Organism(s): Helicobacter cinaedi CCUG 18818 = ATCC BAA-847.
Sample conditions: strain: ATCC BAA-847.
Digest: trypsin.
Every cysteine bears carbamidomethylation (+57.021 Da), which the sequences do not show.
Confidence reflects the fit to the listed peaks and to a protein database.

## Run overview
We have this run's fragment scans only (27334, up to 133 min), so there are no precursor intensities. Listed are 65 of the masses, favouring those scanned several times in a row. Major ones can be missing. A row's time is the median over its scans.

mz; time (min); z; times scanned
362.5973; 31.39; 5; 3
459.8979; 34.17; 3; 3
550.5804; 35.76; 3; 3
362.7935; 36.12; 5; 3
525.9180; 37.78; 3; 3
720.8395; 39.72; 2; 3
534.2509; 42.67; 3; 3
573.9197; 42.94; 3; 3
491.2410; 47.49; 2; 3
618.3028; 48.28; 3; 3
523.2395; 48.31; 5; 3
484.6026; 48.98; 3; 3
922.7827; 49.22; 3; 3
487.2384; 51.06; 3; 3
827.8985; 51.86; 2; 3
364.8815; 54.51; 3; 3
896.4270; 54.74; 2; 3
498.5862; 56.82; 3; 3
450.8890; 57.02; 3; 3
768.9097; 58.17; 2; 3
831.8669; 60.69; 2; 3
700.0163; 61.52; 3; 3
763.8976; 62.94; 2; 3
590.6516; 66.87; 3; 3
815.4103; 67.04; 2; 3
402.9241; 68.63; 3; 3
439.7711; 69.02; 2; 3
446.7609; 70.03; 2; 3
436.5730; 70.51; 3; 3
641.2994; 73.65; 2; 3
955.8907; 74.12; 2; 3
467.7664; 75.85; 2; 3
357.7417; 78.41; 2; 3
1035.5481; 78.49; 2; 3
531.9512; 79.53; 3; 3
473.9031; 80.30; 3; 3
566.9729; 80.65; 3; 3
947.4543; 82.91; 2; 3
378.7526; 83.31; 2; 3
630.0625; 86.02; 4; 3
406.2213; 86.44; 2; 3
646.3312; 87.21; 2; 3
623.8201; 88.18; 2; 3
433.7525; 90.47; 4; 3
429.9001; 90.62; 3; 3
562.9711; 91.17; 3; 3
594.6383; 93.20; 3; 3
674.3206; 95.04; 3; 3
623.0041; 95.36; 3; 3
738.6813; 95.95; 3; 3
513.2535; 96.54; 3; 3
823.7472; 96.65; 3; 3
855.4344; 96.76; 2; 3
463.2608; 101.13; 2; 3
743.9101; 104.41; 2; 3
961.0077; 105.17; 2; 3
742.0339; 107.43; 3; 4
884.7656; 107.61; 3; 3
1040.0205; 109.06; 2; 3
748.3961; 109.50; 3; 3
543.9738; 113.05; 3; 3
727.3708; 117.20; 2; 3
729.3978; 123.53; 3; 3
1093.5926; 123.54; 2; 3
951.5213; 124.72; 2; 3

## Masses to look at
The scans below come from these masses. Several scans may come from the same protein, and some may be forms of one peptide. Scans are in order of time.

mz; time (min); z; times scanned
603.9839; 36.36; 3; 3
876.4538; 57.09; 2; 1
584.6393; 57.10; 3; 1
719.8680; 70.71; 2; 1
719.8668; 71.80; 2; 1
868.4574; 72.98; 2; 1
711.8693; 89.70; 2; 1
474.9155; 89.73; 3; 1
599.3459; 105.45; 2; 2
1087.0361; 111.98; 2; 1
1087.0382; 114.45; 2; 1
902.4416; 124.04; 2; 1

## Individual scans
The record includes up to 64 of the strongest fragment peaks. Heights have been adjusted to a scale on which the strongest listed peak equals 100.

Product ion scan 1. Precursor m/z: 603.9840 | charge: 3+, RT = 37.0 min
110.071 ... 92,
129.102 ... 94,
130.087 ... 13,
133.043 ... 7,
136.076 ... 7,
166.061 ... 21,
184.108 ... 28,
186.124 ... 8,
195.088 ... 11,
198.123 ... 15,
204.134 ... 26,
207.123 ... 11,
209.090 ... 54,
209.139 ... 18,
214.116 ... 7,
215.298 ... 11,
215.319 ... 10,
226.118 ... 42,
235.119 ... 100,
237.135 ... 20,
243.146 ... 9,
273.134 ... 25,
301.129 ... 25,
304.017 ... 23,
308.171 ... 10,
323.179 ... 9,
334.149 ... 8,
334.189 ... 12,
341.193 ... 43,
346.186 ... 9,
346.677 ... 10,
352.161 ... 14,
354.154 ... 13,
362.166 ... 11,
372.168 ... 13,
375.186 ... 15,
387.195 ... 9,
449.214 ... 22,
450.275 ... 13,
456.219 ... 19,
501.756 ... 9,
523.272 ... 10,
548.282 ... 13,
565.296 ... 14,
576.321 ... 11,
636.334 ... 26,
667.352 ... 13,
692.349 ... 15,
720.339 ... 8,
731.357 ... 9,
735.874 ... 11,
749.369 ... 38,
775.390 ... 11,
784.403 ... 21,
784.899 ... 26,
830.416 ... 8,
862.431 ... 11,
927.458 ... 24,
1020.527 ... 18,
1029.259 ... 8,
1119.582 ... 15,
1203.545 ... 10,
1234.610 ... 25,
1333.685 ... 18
Candidates: no confident match

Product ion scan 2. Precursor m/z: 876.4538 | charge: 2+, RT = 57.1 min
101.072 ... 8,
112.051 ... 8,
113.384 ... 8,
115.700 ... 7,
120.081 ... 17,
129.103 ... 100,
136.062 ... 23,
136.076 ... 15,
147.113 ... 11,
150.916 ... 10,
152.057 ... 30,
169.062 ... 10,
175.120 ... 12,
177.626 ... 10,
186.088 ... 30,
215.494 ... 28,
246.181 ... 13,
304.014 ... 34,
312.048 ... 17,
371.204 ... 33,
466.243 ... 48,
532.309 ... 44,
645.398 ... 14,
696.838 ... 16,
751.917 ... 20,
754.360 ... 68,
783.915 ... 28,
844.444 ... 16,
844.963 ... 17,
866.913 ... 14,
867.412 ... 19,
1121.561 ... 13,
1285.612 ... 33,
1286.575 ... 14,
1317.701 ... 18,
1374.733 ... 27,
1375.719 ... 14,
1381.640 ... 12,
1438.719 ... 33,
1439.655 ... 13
Candidates:
- GQKGPYEM[Oxidation]SLIGTQVK | high, 90%
From: Membrane-bound hydrogenase 1 large subunit (hyaB, A0AAI8QGT9)
Assignments: imm(Q) = 101.072, y1-H2O = 129.103, imm(Y) = 136.076, y1 = 147.113, b2-NH3 = 169.062, b2 = 186.088, y2 = 246.181, b4 = 371.204, y5 = 532.309, y6 = 645.398, y14-CH4SO++ = 751.917, y14++ = 783.915, y12-CH4SO = 1317.701, y13-CH4SO = 1374.733, y13 = 1438.719

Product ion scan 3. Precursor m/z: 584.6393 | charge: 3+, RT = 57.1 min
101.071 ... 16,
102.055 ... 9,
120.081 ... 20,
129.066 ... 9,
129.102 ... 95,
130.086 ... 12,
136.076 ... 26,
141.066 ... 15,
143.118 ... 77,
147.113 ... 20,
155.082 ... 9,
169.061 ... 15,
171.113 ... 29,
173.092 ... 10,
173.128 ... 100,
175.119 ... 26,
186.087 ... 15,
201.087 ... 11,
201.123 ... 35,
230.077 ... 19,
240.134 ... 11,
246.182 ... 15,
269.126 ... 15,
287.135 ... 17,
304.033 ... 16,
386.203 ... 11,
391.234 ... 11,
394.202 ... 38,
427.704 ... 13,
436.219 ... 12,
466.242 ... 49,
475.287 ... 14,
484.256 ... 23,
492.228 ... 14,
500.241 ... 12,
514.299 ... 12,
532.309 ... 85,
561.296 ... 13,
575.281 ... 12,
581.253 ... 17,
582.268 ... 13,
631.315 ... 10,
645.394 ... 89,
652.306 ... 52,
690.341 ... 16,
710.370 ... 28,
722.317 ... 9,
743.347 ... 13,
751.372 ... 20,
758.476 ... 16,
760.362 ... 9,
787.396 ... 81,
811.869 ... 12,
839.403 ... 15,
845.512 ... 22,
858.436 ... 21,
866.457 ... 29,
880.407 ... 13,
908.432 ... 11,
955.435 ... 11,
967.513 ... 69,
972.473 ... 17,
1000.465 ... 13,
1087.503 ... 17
The same neutral mass as scan 2, in a different charge state and at about the same time. Recurring here: that scan's b2, y1, y2, y5 and y6.
Candidates:
- GQKGPYEM[Oxidation]SLIGTQVK | very high, 99%
From: Membrane-bound hydrogenase 1 large subunit (hyaB, A0AAI8QGT9)
Assignments: imm(Q) = 101.071, imm(E) = 102.055, y1-H2O = 129.102, y1-NH3 = 130.086, imm(Y) = 136.076, y1 = 147.113, b2-NH3 = 169.061, b2 = 186.087, y2 = 246.182, int. GTQ-H2O = 269.126, int. GTQ = 287.135, int. GTQV = 386.203, y4 = 475.287, y5-H2O = 514.299, y5 = 532.309, y10++ = 561.296, b6 = 631.315, y6 = 645.394, y7 = 758.476, b7 = 760.362, y8 = 845.512

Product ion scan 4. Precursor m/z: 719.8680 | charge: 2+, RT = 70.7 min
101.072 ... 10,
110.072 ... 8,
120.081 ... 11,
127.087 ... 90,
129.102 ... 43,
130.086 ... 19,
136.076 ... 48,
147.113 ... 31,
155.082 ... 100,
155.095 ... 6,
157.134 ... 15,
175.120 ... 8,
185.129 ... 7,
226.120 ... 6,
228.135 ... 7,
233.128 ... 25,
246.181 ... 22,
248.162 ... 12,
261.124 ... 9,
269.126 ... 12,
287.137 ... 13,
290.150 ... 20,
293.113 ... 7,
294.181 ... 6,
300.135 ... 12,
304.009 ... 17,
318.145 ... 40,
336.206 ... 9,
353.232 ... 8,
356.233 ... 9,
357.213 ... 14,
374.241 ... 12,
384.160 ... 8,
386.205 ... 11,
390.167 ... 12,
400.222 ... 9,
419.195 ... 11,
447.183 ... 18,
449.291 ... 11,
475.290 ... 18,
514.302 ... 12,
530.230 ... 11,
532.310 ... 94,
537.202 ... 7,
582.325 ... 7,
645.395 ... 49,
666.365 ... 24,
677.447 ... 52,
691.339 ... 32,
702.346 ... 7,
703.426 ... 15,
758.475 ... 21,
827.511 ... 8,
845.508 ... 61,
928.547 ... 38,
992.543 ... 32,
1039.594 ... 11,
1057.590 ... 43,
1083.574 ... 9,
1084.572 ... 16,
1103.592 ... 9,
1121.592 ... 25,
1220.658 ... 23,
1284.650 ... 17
Compared with scan 2, the neutral mass is about 313.17 Da lighter. The peaks in common include that scan's y1, y2, y5 and y6.
Candidates:
- GPYEM[Oxidation]SLIGTQVK | very high, 99%
From: Membrane-bound hydrogenase 1 large subunit (hyaB, A0AAI8QGT9)
Assignments: imm(Q) = 101.072, a2 = 127.087, y1-H2O = 129.102, y1-NH3 = 130.086, imm(Y) = 136.076, y1 = 147.113, b2 = 155.082, int. QV = 228.135, int. PY-CO = 233.128, y2 = 246.181, int. PY = 261.124, int. GTQ-H2O = 269.126, int. GTQ = 287.137, a3 = 290.150, int. YE = 293.113, b3-H2O = 300.135, b3 = 318.145, y3-NH3 = 357.213, y3 = 374.241, int. GTQV = 386.205, int. PYE = 390.167, int. IGTQ = 400.222, a4 = 419.195, b4 = 447.183, y4 = 475.290, y5-H2O = 514.302, y5 = 532.310, int. PYEM[Oxidation] = 537.202, y6 = 645.395, y7 = 758.475, y8 = 845.508, y9-CH4SO = 928.547, y9 = 992.543, y10-CH4SO = 1057.590, y10 = 1121.592, y11-CH4SO = 1220.658, y11 = 1284.650

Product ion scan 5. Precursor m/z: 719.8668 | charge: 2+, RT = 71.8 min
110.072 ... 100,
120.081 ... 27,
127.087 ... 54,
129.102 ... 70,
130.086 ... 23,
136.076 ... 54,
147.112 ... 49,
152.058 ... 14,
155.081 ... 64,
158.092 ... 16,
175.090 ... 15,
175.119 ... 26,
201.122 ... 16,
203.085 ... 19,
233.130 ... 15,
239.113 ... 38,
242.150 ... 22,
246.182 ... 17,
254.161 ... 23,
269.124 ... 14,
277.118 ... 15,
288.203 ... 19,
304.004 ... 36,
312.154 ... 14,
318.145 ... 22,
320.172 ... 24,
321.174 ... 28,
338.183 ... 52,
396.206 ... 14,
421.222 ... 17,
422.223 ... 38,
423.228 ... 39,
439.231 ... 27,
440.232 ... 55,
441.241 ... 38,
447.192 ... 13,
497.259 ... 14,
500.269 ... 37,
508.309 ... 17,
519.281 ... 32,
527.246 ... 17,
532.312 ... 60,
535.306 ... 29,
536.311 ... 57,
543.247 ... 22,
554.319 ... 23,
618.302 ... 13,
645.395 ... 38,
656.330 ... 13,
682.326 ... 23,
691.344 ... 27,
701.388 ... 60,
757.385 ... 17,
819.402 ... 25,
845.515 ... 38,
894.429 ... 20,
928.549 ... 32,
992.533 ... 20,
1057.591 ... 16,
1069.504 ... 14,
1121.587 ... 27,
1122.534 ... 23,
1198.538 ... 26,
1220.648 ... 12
Same precursor as scan 4. Shared peaks include scan 4's b4, y1, y2, y5, y6, y8, y9 and y10.
Candidates:
- GPYEM[Oxidation]SLIGTQVK | very high, 99%
From: Membrane-bound hydrogenase 1 large subunit (hyaB, A0AAI8QGT9)
Assignments: a2 = 127.087, y1-H2O = 129.102, y1-NH3 = 130.086, imm(Y) = 136.076, y1 = 147.112, b2 = 155.081, y2 = 246.182, b3 = 318.145, b4 = 447.192, y5 = 532.312, y6 = 645.395, y12++ = 691.344, y8 = 845.515, y9-CH4SO = 928.549, y9 = 992.533, y10-CH4SO = 1057.591, y10 = 1121.587, y11-CH4SO = 1220.648

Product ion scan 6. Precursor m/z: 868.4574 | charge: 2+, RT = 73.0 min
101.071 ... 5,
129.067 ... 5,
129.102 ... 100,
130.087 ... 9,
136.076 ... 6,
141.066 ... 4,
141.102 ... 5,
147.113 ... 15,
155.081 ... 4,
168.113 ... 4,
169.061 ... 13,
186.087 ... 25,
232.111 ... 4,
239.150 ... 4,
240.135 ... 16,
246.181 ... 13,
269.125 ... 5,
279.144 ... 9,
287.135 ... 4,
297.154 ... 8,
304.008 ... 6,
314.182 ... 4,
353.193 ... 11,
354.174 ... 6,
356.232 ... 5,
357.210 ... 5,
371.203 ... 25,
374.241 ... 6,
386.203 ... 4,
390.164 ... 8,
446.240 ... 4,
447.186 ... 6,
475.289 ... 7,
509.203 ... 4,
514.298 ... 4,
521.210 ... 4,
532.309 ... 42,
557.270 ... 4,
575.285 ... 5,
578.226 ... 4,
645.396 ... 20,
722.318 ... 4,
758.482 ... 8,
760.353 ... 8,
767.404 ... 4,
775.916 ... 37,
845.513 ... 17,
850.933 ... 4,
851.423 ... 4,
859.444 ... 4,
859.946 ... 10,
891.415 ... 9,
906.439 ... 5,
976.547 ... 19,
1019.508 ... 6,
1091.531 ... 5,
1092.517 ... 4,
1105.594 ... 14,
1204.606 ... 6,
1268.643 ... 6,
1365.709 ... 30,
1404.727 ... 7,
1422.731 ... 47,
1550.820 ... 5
Relative to scan 2, the neutral mass is about 15.99 Da lighter. The peaks in common include that scan's b2, b4, y1, y2, y5 and y6. Moved by the same mass, divided by the ion's charge: that scan's y13 to 1422.731, y14++ to 775.916.
Candidates:
- GQKGPYEMSLIGTQVK | very high, 99%
From: Membrane-bound hydrogenase 1 large subunit (hyaB, A0AAI8QGT9)
Assignments: imm(Q) = 101.071, y1-H2O = 129.102, y1-NH3 = 130.087, imm(Y) = 136.076, y1 = 147.113, int. GP = 155.081, b2-NH3 = 169.061, b2 = 186.087, y2 = 246.181, int. GTQ-H2O = 269.125, int. GTQ = 287.135, b3-NH3 = 297.154, b3 = 314.182, b4-H2O = 353.193, b4-NH3 = 354.174, y3-H2O = 356.232, y3-NH3 = 357.210, b4 = 371.203, y3 = 374.241, int. GTQV = 386.203, int. PYE = 390.164, int. KGPY = 446.240, int. GPYE = 447.186, y4 = 475.289, y5-H2O = 514.298, int. PYEM = 521.210, y5 = 532.309, y6 = 645.396, y7 = 758.482, b7 = 760.353, y14-NH3++ = 767.404, y14++ = 775.916, y8 = 845.513, prec-H2O++ = 859.444, prec-NH3++ = 859.946, b8 = 891.415, y9 = 976.547, b10 = 1091.531, y10 = 1105.594, b11 = 1204.606, y11 = 1268.643, y12 = 1365.709, y13-H2O = 1404.727, y13 = 1422.731, y14 = 1550.820

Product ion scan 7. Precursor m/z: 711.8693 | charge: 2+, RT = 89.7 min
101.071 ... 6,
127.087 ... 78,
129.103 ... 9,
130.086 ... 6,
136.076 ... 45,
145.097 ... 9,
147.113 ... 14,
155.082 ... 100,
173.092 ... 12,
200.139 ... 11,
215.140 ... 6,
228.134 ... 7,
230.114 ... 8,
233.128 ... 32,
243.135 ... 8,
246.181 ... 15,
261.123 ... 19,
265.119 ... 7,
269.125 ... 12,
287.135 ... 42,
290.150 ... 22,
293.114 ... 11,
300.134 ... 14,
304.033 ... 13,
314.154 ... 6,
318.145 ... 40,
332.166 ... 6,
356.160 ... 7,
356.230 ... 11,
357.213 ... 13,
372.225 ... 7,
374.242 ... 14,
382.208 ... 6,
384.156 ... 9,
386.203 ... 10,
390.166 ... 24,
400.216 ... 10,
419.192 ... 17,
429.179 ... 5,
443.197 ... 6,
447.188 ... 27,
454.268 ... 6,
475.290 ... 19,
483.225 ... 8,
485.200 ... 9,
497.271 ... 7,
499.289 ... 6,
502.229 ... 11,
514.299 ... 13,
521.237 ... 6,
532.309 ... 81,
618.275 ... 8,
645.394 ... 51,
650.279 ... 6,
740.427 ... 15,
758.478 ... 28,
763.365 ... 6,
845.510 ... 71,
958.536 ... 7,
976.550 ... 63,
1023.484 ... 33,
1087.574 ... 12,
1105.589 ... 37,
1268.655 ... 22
Against scan 5, the neutral mass is about 16.00 Da lighter. The peaks in common include that scan's b2, b3, b4, y1, y2, y5, y6 and y8. Shifted by that mass: that scan's y9 to 976.550, y10 to 1105.589.
Candidates:
- GPYEMSLIGTQVK | very high, 99%
From: Membrane-bound hydrogenase 1 large subunit (hyaB, A0AAI8QGT9)
Assignments: imm(Q) = 101.071, a2 = 127.087, y1-H2O = 129.103, y1-NH3 = 130.086, imm(Y) = 136.076, y1 = 147.113, b2 = 155.082, int. QV-CO = 200.139, int. QV = 228.134, int. TQ = 230.114, int. PY-CO = 233.128, y2 = 246.181, int. PY = 261.123, int. YE-CO = 265.119, int. GTQ-H2O = 269.125, int. GTQ = 287.135, a3 = 290.150, int. YE = 293.114, b3-H2O = 300.134, int. MSL-H2O = 314.154, b3 = 318.145, int. MSL = 332.166, y3-H2O = 356.230, y3-NH3 = 357.213, y3 = 374.242, int. GTQV = 386.203, int. PYE = 390.166, int. IGTQ = 400.216, a4 = 419.192, b4-H2O = 429.179, b4 = 447.188, y4 = 475.290, y5-H2O = 514.299, y5 = 532.309, y6 = 645.394, y7 = 758.478, y8 = 845.510, y9-H2O = 958.536, y9 = 976.550, y10-H2O = 1087.574, y10 = 1105.589, y11 = 1268.655

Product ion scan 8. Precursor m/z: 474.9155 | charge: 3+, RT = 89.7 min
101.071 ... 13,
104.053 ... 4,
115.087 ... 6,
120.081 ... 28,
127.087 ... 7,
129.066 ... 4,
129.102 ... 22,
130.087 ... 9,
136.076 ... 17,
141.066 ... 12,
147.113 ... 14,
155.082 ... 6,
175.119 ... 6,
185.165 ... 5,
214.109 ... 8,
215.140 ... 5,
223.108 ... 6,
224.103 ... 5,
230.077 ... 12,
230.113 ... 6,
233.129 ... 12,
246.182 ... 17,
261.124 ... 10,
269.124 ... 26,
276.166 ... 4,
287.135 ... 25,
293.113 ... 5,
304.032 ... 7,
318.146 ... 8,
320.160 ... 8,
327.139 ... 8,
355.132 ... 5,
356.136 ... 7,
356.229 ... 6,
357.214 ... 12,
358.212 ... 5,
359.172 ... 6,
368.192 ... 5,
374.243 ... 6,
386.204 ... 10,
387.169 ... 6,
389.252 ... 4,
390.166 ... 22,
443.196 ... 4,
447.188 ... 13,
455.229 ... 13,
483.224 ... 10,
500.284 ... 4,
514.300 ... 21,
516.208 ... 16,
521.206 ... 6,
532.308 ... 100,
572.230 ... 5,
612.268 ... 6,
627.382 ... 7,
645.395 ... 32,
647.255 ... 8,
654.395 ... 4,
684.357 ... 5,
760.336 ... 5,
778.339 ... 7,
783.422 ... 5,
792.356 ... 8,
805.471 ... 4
Same neutral mass as scan 7, in a different charge state and at about the same time. Shared peaks include scan 7's b2, b3, b4, y1, y2, y3, y5 and y6.
Candidates:
- GPYEMSLIGTQVK | very high, 99%
From: Membrane-bound hydrogenase 1 large subunit (hyaB, A0AAI8QGT9)
Assignments: imm(Q) = 101.071, imm(M) = 104.053, a2 = 127.087, y1-H2O = 129.102, y1-NH3 = 130.087, imm(Y) = 136.076, y1 = 147.113, b2 = 155.082, int. TQ = 230.113, int. PY-CO = 233.129, y2 = 246.182, int. PY = 261.124, int. GTQ-H2O = 269.124, int. GTQ = 287.135, int. YE = 293.113, b3 = 318.146, y3-H2O = 356.229, y3-NH3 = 357.214, y3 = 374.243, int. GTQV = 386.204, int. PYE = 390.166, b4 = 447.188, y5-H2O = 514.300, int. PYEM = 521.206, y5 = 532.308, y6-H2O = 627.382, y6 = 645.395, b6-H2O = 647.255, b7-H2O = 760.336, b7 = 778.339

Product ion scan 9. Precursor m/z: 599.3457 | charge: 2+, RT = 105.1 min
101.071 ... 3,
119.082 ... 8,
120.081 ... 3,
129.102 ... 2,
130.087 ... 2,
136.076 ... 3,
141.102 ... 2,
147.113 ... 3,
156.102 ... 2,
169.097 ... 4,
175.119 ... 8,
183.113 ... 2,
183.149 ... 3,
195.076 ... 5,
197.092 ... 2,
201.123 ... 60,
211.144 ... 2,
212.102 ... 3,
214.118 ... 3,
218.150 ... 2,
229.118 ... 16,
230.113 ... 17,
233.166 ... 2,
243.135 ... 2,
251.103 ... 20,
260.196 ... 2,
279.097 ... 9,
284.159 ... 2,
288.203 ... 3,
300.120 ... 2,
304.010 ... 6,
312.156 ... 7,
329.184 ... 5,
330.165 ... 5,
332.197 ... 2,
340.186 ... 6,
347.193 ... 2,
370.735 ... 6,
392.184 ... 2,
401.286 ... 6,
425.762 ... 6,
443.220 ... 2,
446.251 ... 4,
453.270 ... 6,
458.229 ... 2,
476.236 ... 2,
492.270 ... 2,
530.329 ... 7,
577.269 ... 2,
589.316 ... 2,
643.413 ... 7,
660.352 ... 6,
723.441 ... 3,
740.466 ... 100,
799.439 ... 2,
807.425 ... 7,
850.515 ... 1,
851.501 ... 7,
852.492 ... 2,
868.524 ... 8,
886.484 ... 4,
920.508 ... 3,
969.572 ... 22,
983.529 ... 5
Candidates:
- DITQPLEIIR | very high, 99%
From: Membrane-bound hydrogenase 1 large subunit (hyaB, A0AAI8QGT9)
Assignments: imm(Q) = 101.071, y1 = 175.119, int. PL-CO = 183.149, a2 = 201.123, int. PL = 211.144, int. TQ-H2O = 212.102, b2 = 229.118, int. TQ = 230.113, int. LE = 243.135, y2 = 288.203, b3-H2O = 312.156, b3 = 330.165, int. PLE = 340.186, y6++ = 370.735, y3 = 401.286, y7-H2O++ = 425.762, int. PLEI = 453.270, b4 = 458.229, y4 = 530.329, y5 = 643.413, y6-NH3 = 723.441, y6 = 740.466, y7-H2O = 850.515, y7-NH3 = 851.501, y7 = 868.524, y8 = 969.572

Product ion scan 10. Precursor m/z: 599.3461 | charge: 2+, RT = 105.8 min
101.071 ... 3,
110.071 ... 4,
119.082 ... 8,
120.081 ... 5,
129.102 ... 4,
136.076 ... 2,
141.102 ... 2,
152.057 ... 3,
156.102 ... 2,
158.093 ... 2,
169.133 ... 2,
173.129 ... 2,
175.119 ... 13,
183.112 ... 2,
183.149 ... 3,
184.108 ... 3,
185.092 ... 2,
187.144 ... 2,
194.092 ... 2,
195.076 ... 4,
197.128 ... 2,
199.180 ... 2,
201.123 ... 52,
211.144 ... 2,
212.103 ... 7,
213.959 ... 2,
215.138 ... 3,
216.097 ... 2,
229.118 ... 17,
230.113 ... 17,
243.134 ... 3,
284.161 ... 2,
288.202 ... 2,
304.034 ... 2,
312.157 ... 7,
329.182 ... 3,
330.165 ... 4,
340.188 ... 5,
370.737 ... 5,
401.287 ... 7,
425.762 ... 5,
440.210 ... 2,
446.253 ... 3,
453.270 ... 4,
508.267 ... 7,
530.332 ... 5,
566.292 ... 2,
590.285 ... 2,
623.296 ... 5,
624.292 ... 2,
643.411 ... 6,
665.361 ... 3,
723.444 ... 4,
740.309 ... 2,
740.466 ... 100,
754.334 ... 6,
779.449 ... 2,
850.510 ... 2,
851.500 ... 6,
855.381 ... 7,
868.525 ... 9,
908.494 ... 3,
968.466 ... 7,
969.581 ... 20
Same precursor as scan 9. Recurring here: that scan's y2, y3, y4, y5, y6, y6++, y7 and y8.
Candidates:
- DITQPLEIIR | very high, 99%
From: Membrane-bound hydrogenase 1 large subunit (hyaB, A0AAI8QGT9)
Assignments: imm(Q) = 101.071, y1-NH3 = 158.093, y1 = 175.119, int. PL-CO = 183.149, int. IT-CO = 187.144, int. IT-H2O = 197.128, a2 = 201.123, int. PL = 211.144, int. TQ-H2O = 212.103, int. IT = 215.138, b2 = 229.118, int. TQ = 230.113, int. LE = 243.134, y2 = 288.202, b3-H2O = 312.157, b3 = 330.165, int. PLE = 340.188, y6++ = 370.737, y3 = 401.287, y7-H2O++ = 425.762, b4-H2O = 440.210, int. PLEI = 453.270, y4 = 530.332, y5 = 643.411, y6-NH3 = 723.444, y6 = 740.466, y7-H2O = 850.510, y7-NH3 = 851.500, y7 = 868.525, y8 = 969.581

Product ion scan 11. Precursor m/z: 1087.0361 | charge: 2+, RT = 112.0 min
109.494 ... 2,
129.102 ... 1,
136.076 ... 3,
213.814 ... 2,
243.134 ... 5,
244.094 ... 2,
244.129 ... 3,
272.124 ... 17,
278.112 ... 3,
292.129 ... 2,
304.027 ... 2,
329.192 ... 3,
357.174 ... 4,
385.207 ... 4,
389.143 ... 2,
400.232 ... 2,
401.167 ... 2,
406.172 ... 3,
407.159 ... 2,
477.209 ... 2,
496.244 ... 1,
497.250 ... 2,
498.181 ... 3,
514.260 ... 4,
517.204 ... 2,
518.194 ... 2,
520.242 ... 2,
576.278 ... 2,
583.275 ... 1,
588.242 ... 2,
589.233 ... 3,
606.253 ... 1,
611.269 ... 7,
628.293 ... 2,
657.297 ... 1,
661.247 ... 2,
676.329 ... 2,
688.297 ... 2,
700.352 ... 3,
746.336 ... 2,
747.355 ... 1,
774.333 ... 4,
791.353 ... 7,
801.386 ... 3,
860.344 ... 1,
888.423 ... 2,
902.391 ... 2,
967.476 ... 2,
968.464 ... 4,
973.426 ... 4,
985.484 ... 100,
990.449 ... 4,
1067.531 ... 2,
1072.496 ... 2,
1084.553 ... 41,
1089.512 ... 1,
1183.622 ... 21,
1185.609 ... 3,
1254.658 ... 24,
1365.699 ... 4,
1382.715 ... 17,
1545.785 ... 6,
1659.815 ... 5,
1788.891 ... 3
Candidates:
- N[Deamidated]GVIENYQAVVPSTWNAGPR | high, 90%
From: Membrane-bound hydrogenase 1 large subunit (hyaB, A0AAI8QGT9)
Assignments: imm(Y) = 136.076, int. IE = 243.134, int. EN = 244.094, a3 = 244.129, b3 = 272.124, int. NY = 278.112, int. YQ = 292.129, y3 = 329.192, int. IEN = 357.174, b4 = 385.207, int. ENY-H2O = 389.143, y4 = 400.232, int. NYQ = 406.172, int. ENY = 407.159, int. NYQA = 477.209, b5-H2O = 496.244, y5-NH3 = 497.250, b5 = 514.260, int. IENY = 520.242, b6-NH3 = 611.269, b6 = 628.293, int. PSTWNA = 657.297, y6 = 700.352, b7-NH3 = 774.333, b7 = 791.353, y7 = 801.386, y8 = 888.423, b8-NH3 = 902.391, y9-H2O = 967.476, y9-NH3 = 968.464, b9-NH3 = 973.426, y9 = 985.484, b9 = 990.449, y10-NH3 = 1067.531, b10-NH3 = 1072.496, y10 = 1084.553, b10 = 1089.512, y11 = 1183.622, y12 = 1254.658, y13-NH3 = 1365.699, y13 = 1382.715, y14 = 1545.785, b15 = 1659.815, y16 = 1788.891

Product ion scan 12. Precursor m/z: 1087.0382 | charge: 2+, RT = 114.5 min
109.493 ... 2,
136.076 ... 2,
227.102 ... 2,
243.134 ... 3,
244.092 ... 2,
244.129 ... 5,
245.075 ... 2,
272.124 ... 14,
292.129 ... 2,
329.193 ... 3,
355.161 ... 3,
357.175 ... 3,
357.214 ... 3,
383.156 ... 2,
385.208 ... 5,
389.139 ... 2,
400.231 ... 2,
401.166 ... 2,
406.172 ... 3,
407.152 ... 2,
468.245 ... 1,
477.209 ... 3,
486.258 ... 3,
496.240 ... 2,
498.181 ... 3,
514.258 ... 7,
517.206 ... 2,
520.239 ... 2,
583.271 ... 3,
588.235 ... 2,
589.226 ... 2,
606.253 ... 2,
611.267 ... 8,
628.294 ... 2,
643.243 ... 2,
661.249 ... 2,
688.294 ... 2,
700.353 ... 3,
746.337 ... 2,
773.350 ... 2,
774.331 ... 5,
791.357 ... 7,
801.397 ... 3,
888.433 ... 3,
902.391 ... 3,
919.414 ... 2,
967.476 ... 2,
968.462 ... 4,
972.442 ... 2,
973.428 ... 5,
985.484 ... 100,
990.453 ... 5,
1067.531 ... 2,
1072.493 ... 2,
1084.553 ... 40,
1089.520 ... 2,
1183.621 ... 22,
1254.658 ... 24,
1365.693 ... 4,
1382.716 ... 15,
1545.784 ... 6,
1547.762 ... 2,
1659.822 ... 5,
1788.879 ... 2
The same precursor as scan 11, but 2 min later. The peaks in common include scan 11's y8, y9, y10, y11, y12, y13, y14 and y16.
Candidates:
- N[Deamidated]GVIENYQAVVPSTWNAGPR | high, 95%
From: Membrane-bound hydrogenase 1 large subunit (hyaB, A0AAI8QGT9)
Assignments: imm(Y) = 136.076, int. IE = 243.134, int. EN = 244.092, a3 = 244.129, b3 = 272.124, int. YQ = 292.129, y3 = 329.193, int. IEN = 357.175, a4 = 357.214, b4 = 385.208, y4 = 400.231, int. NYQ = 406.172, int. NYQA = 477.209, b5-H2O = 496.240, int. IENY = 520.239, b6-NH3 = 611.267, b6 = 628.294, y6 = 700.353, b7-H2O = 773.350, b7-NH3 = 774.331, b7 = 791.357, y7 = 801.397, y8 = 888.433, b8-NH3 = 902.391, b8 = 919.414, y9-H2O = 967.476, y9-NH3 = 968.462, b9-H2O = 972.442, b9-NH3 = 973.428, y9 = 985.484, b9 = 990.453, y10-NH3 = 1067.531, b10-NH3 = 1072.493, y10 = 1084.553, b10 = 1089.520, y11 = 1183.621, y12 = 1254.658, y13-NH3 = 1365.693, y13 = 1382.716, y14 = 1545.784, y16 = 1788.879

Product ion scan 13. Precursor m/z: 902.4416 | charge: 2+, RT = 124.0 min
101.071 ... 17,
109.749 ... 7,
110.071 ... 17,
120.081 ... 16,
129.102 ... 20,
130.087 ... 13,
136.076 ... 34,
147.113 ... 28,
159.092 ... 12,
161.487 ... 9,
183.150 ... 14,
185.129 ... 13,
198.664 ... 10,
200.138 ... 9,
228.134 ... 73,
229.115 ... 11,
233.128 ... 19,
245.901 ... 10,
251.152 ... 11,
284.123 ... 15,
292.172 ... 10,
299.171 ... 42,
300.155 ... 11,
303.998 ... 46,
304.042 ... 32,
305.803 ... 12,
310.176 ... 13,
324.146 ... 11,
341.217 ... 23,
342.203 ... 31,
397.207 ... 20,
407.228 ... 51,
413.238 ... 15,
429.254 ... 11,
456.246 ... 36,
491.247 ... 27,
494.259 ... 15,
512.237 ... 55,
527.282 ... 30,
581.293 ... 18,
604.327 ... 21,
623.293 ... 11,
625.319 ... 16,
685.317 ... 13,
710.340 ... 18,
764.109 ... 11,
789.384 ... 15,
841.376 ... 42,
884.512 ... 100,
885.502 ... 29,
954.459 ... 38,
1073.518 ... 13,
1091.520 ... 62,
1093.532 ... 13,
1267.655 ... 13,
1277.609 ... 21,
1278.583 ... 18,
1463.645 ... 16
Candidates: unknown

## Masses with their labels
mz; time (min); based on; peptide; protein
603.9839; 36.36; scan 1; no label; -
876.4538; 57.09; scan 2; GQKGPYEM[Oxidation]SLIGTQVK; hyaB
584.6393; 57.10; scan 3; GQKGPYEM[Oxidation]SLIGTQVK; hyaB
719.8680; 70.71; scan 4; GPYEM[Oxidation]SLIGTQVK; hyaB
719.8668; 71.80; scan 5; GPYEM[Oxidation]SLIGTQVK; hyaB
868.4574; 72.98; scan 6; GQKGPYEMSLIGTQVK; hyaB
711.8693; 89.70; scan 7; GPYEMSLIGTQVK; hyaB
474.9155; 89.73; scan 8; GPYEMSLIGTQVK; hyaB
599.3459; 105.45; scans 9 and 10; DITQPLEIIR; hyaB
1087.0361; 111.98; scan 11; N[Deamidated]GVIENYQAVVPSTWNAGPR; hyaB
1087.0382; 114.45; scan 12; N[Deamidated]GVIENYQAVVPSTWNAGPR; hyaB
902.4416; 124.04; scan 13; no label; -

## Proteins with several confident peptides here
- Scans 2, 3, 4, 5, 6, 7, 8, 9, 10, 11 and 12: 4 peptides of Membrane-bound hydrogenase 1 large subunit (hyaB, A0AAI8QGT9). These scans cover residues 492-511 and 515-540 of its 576 residues.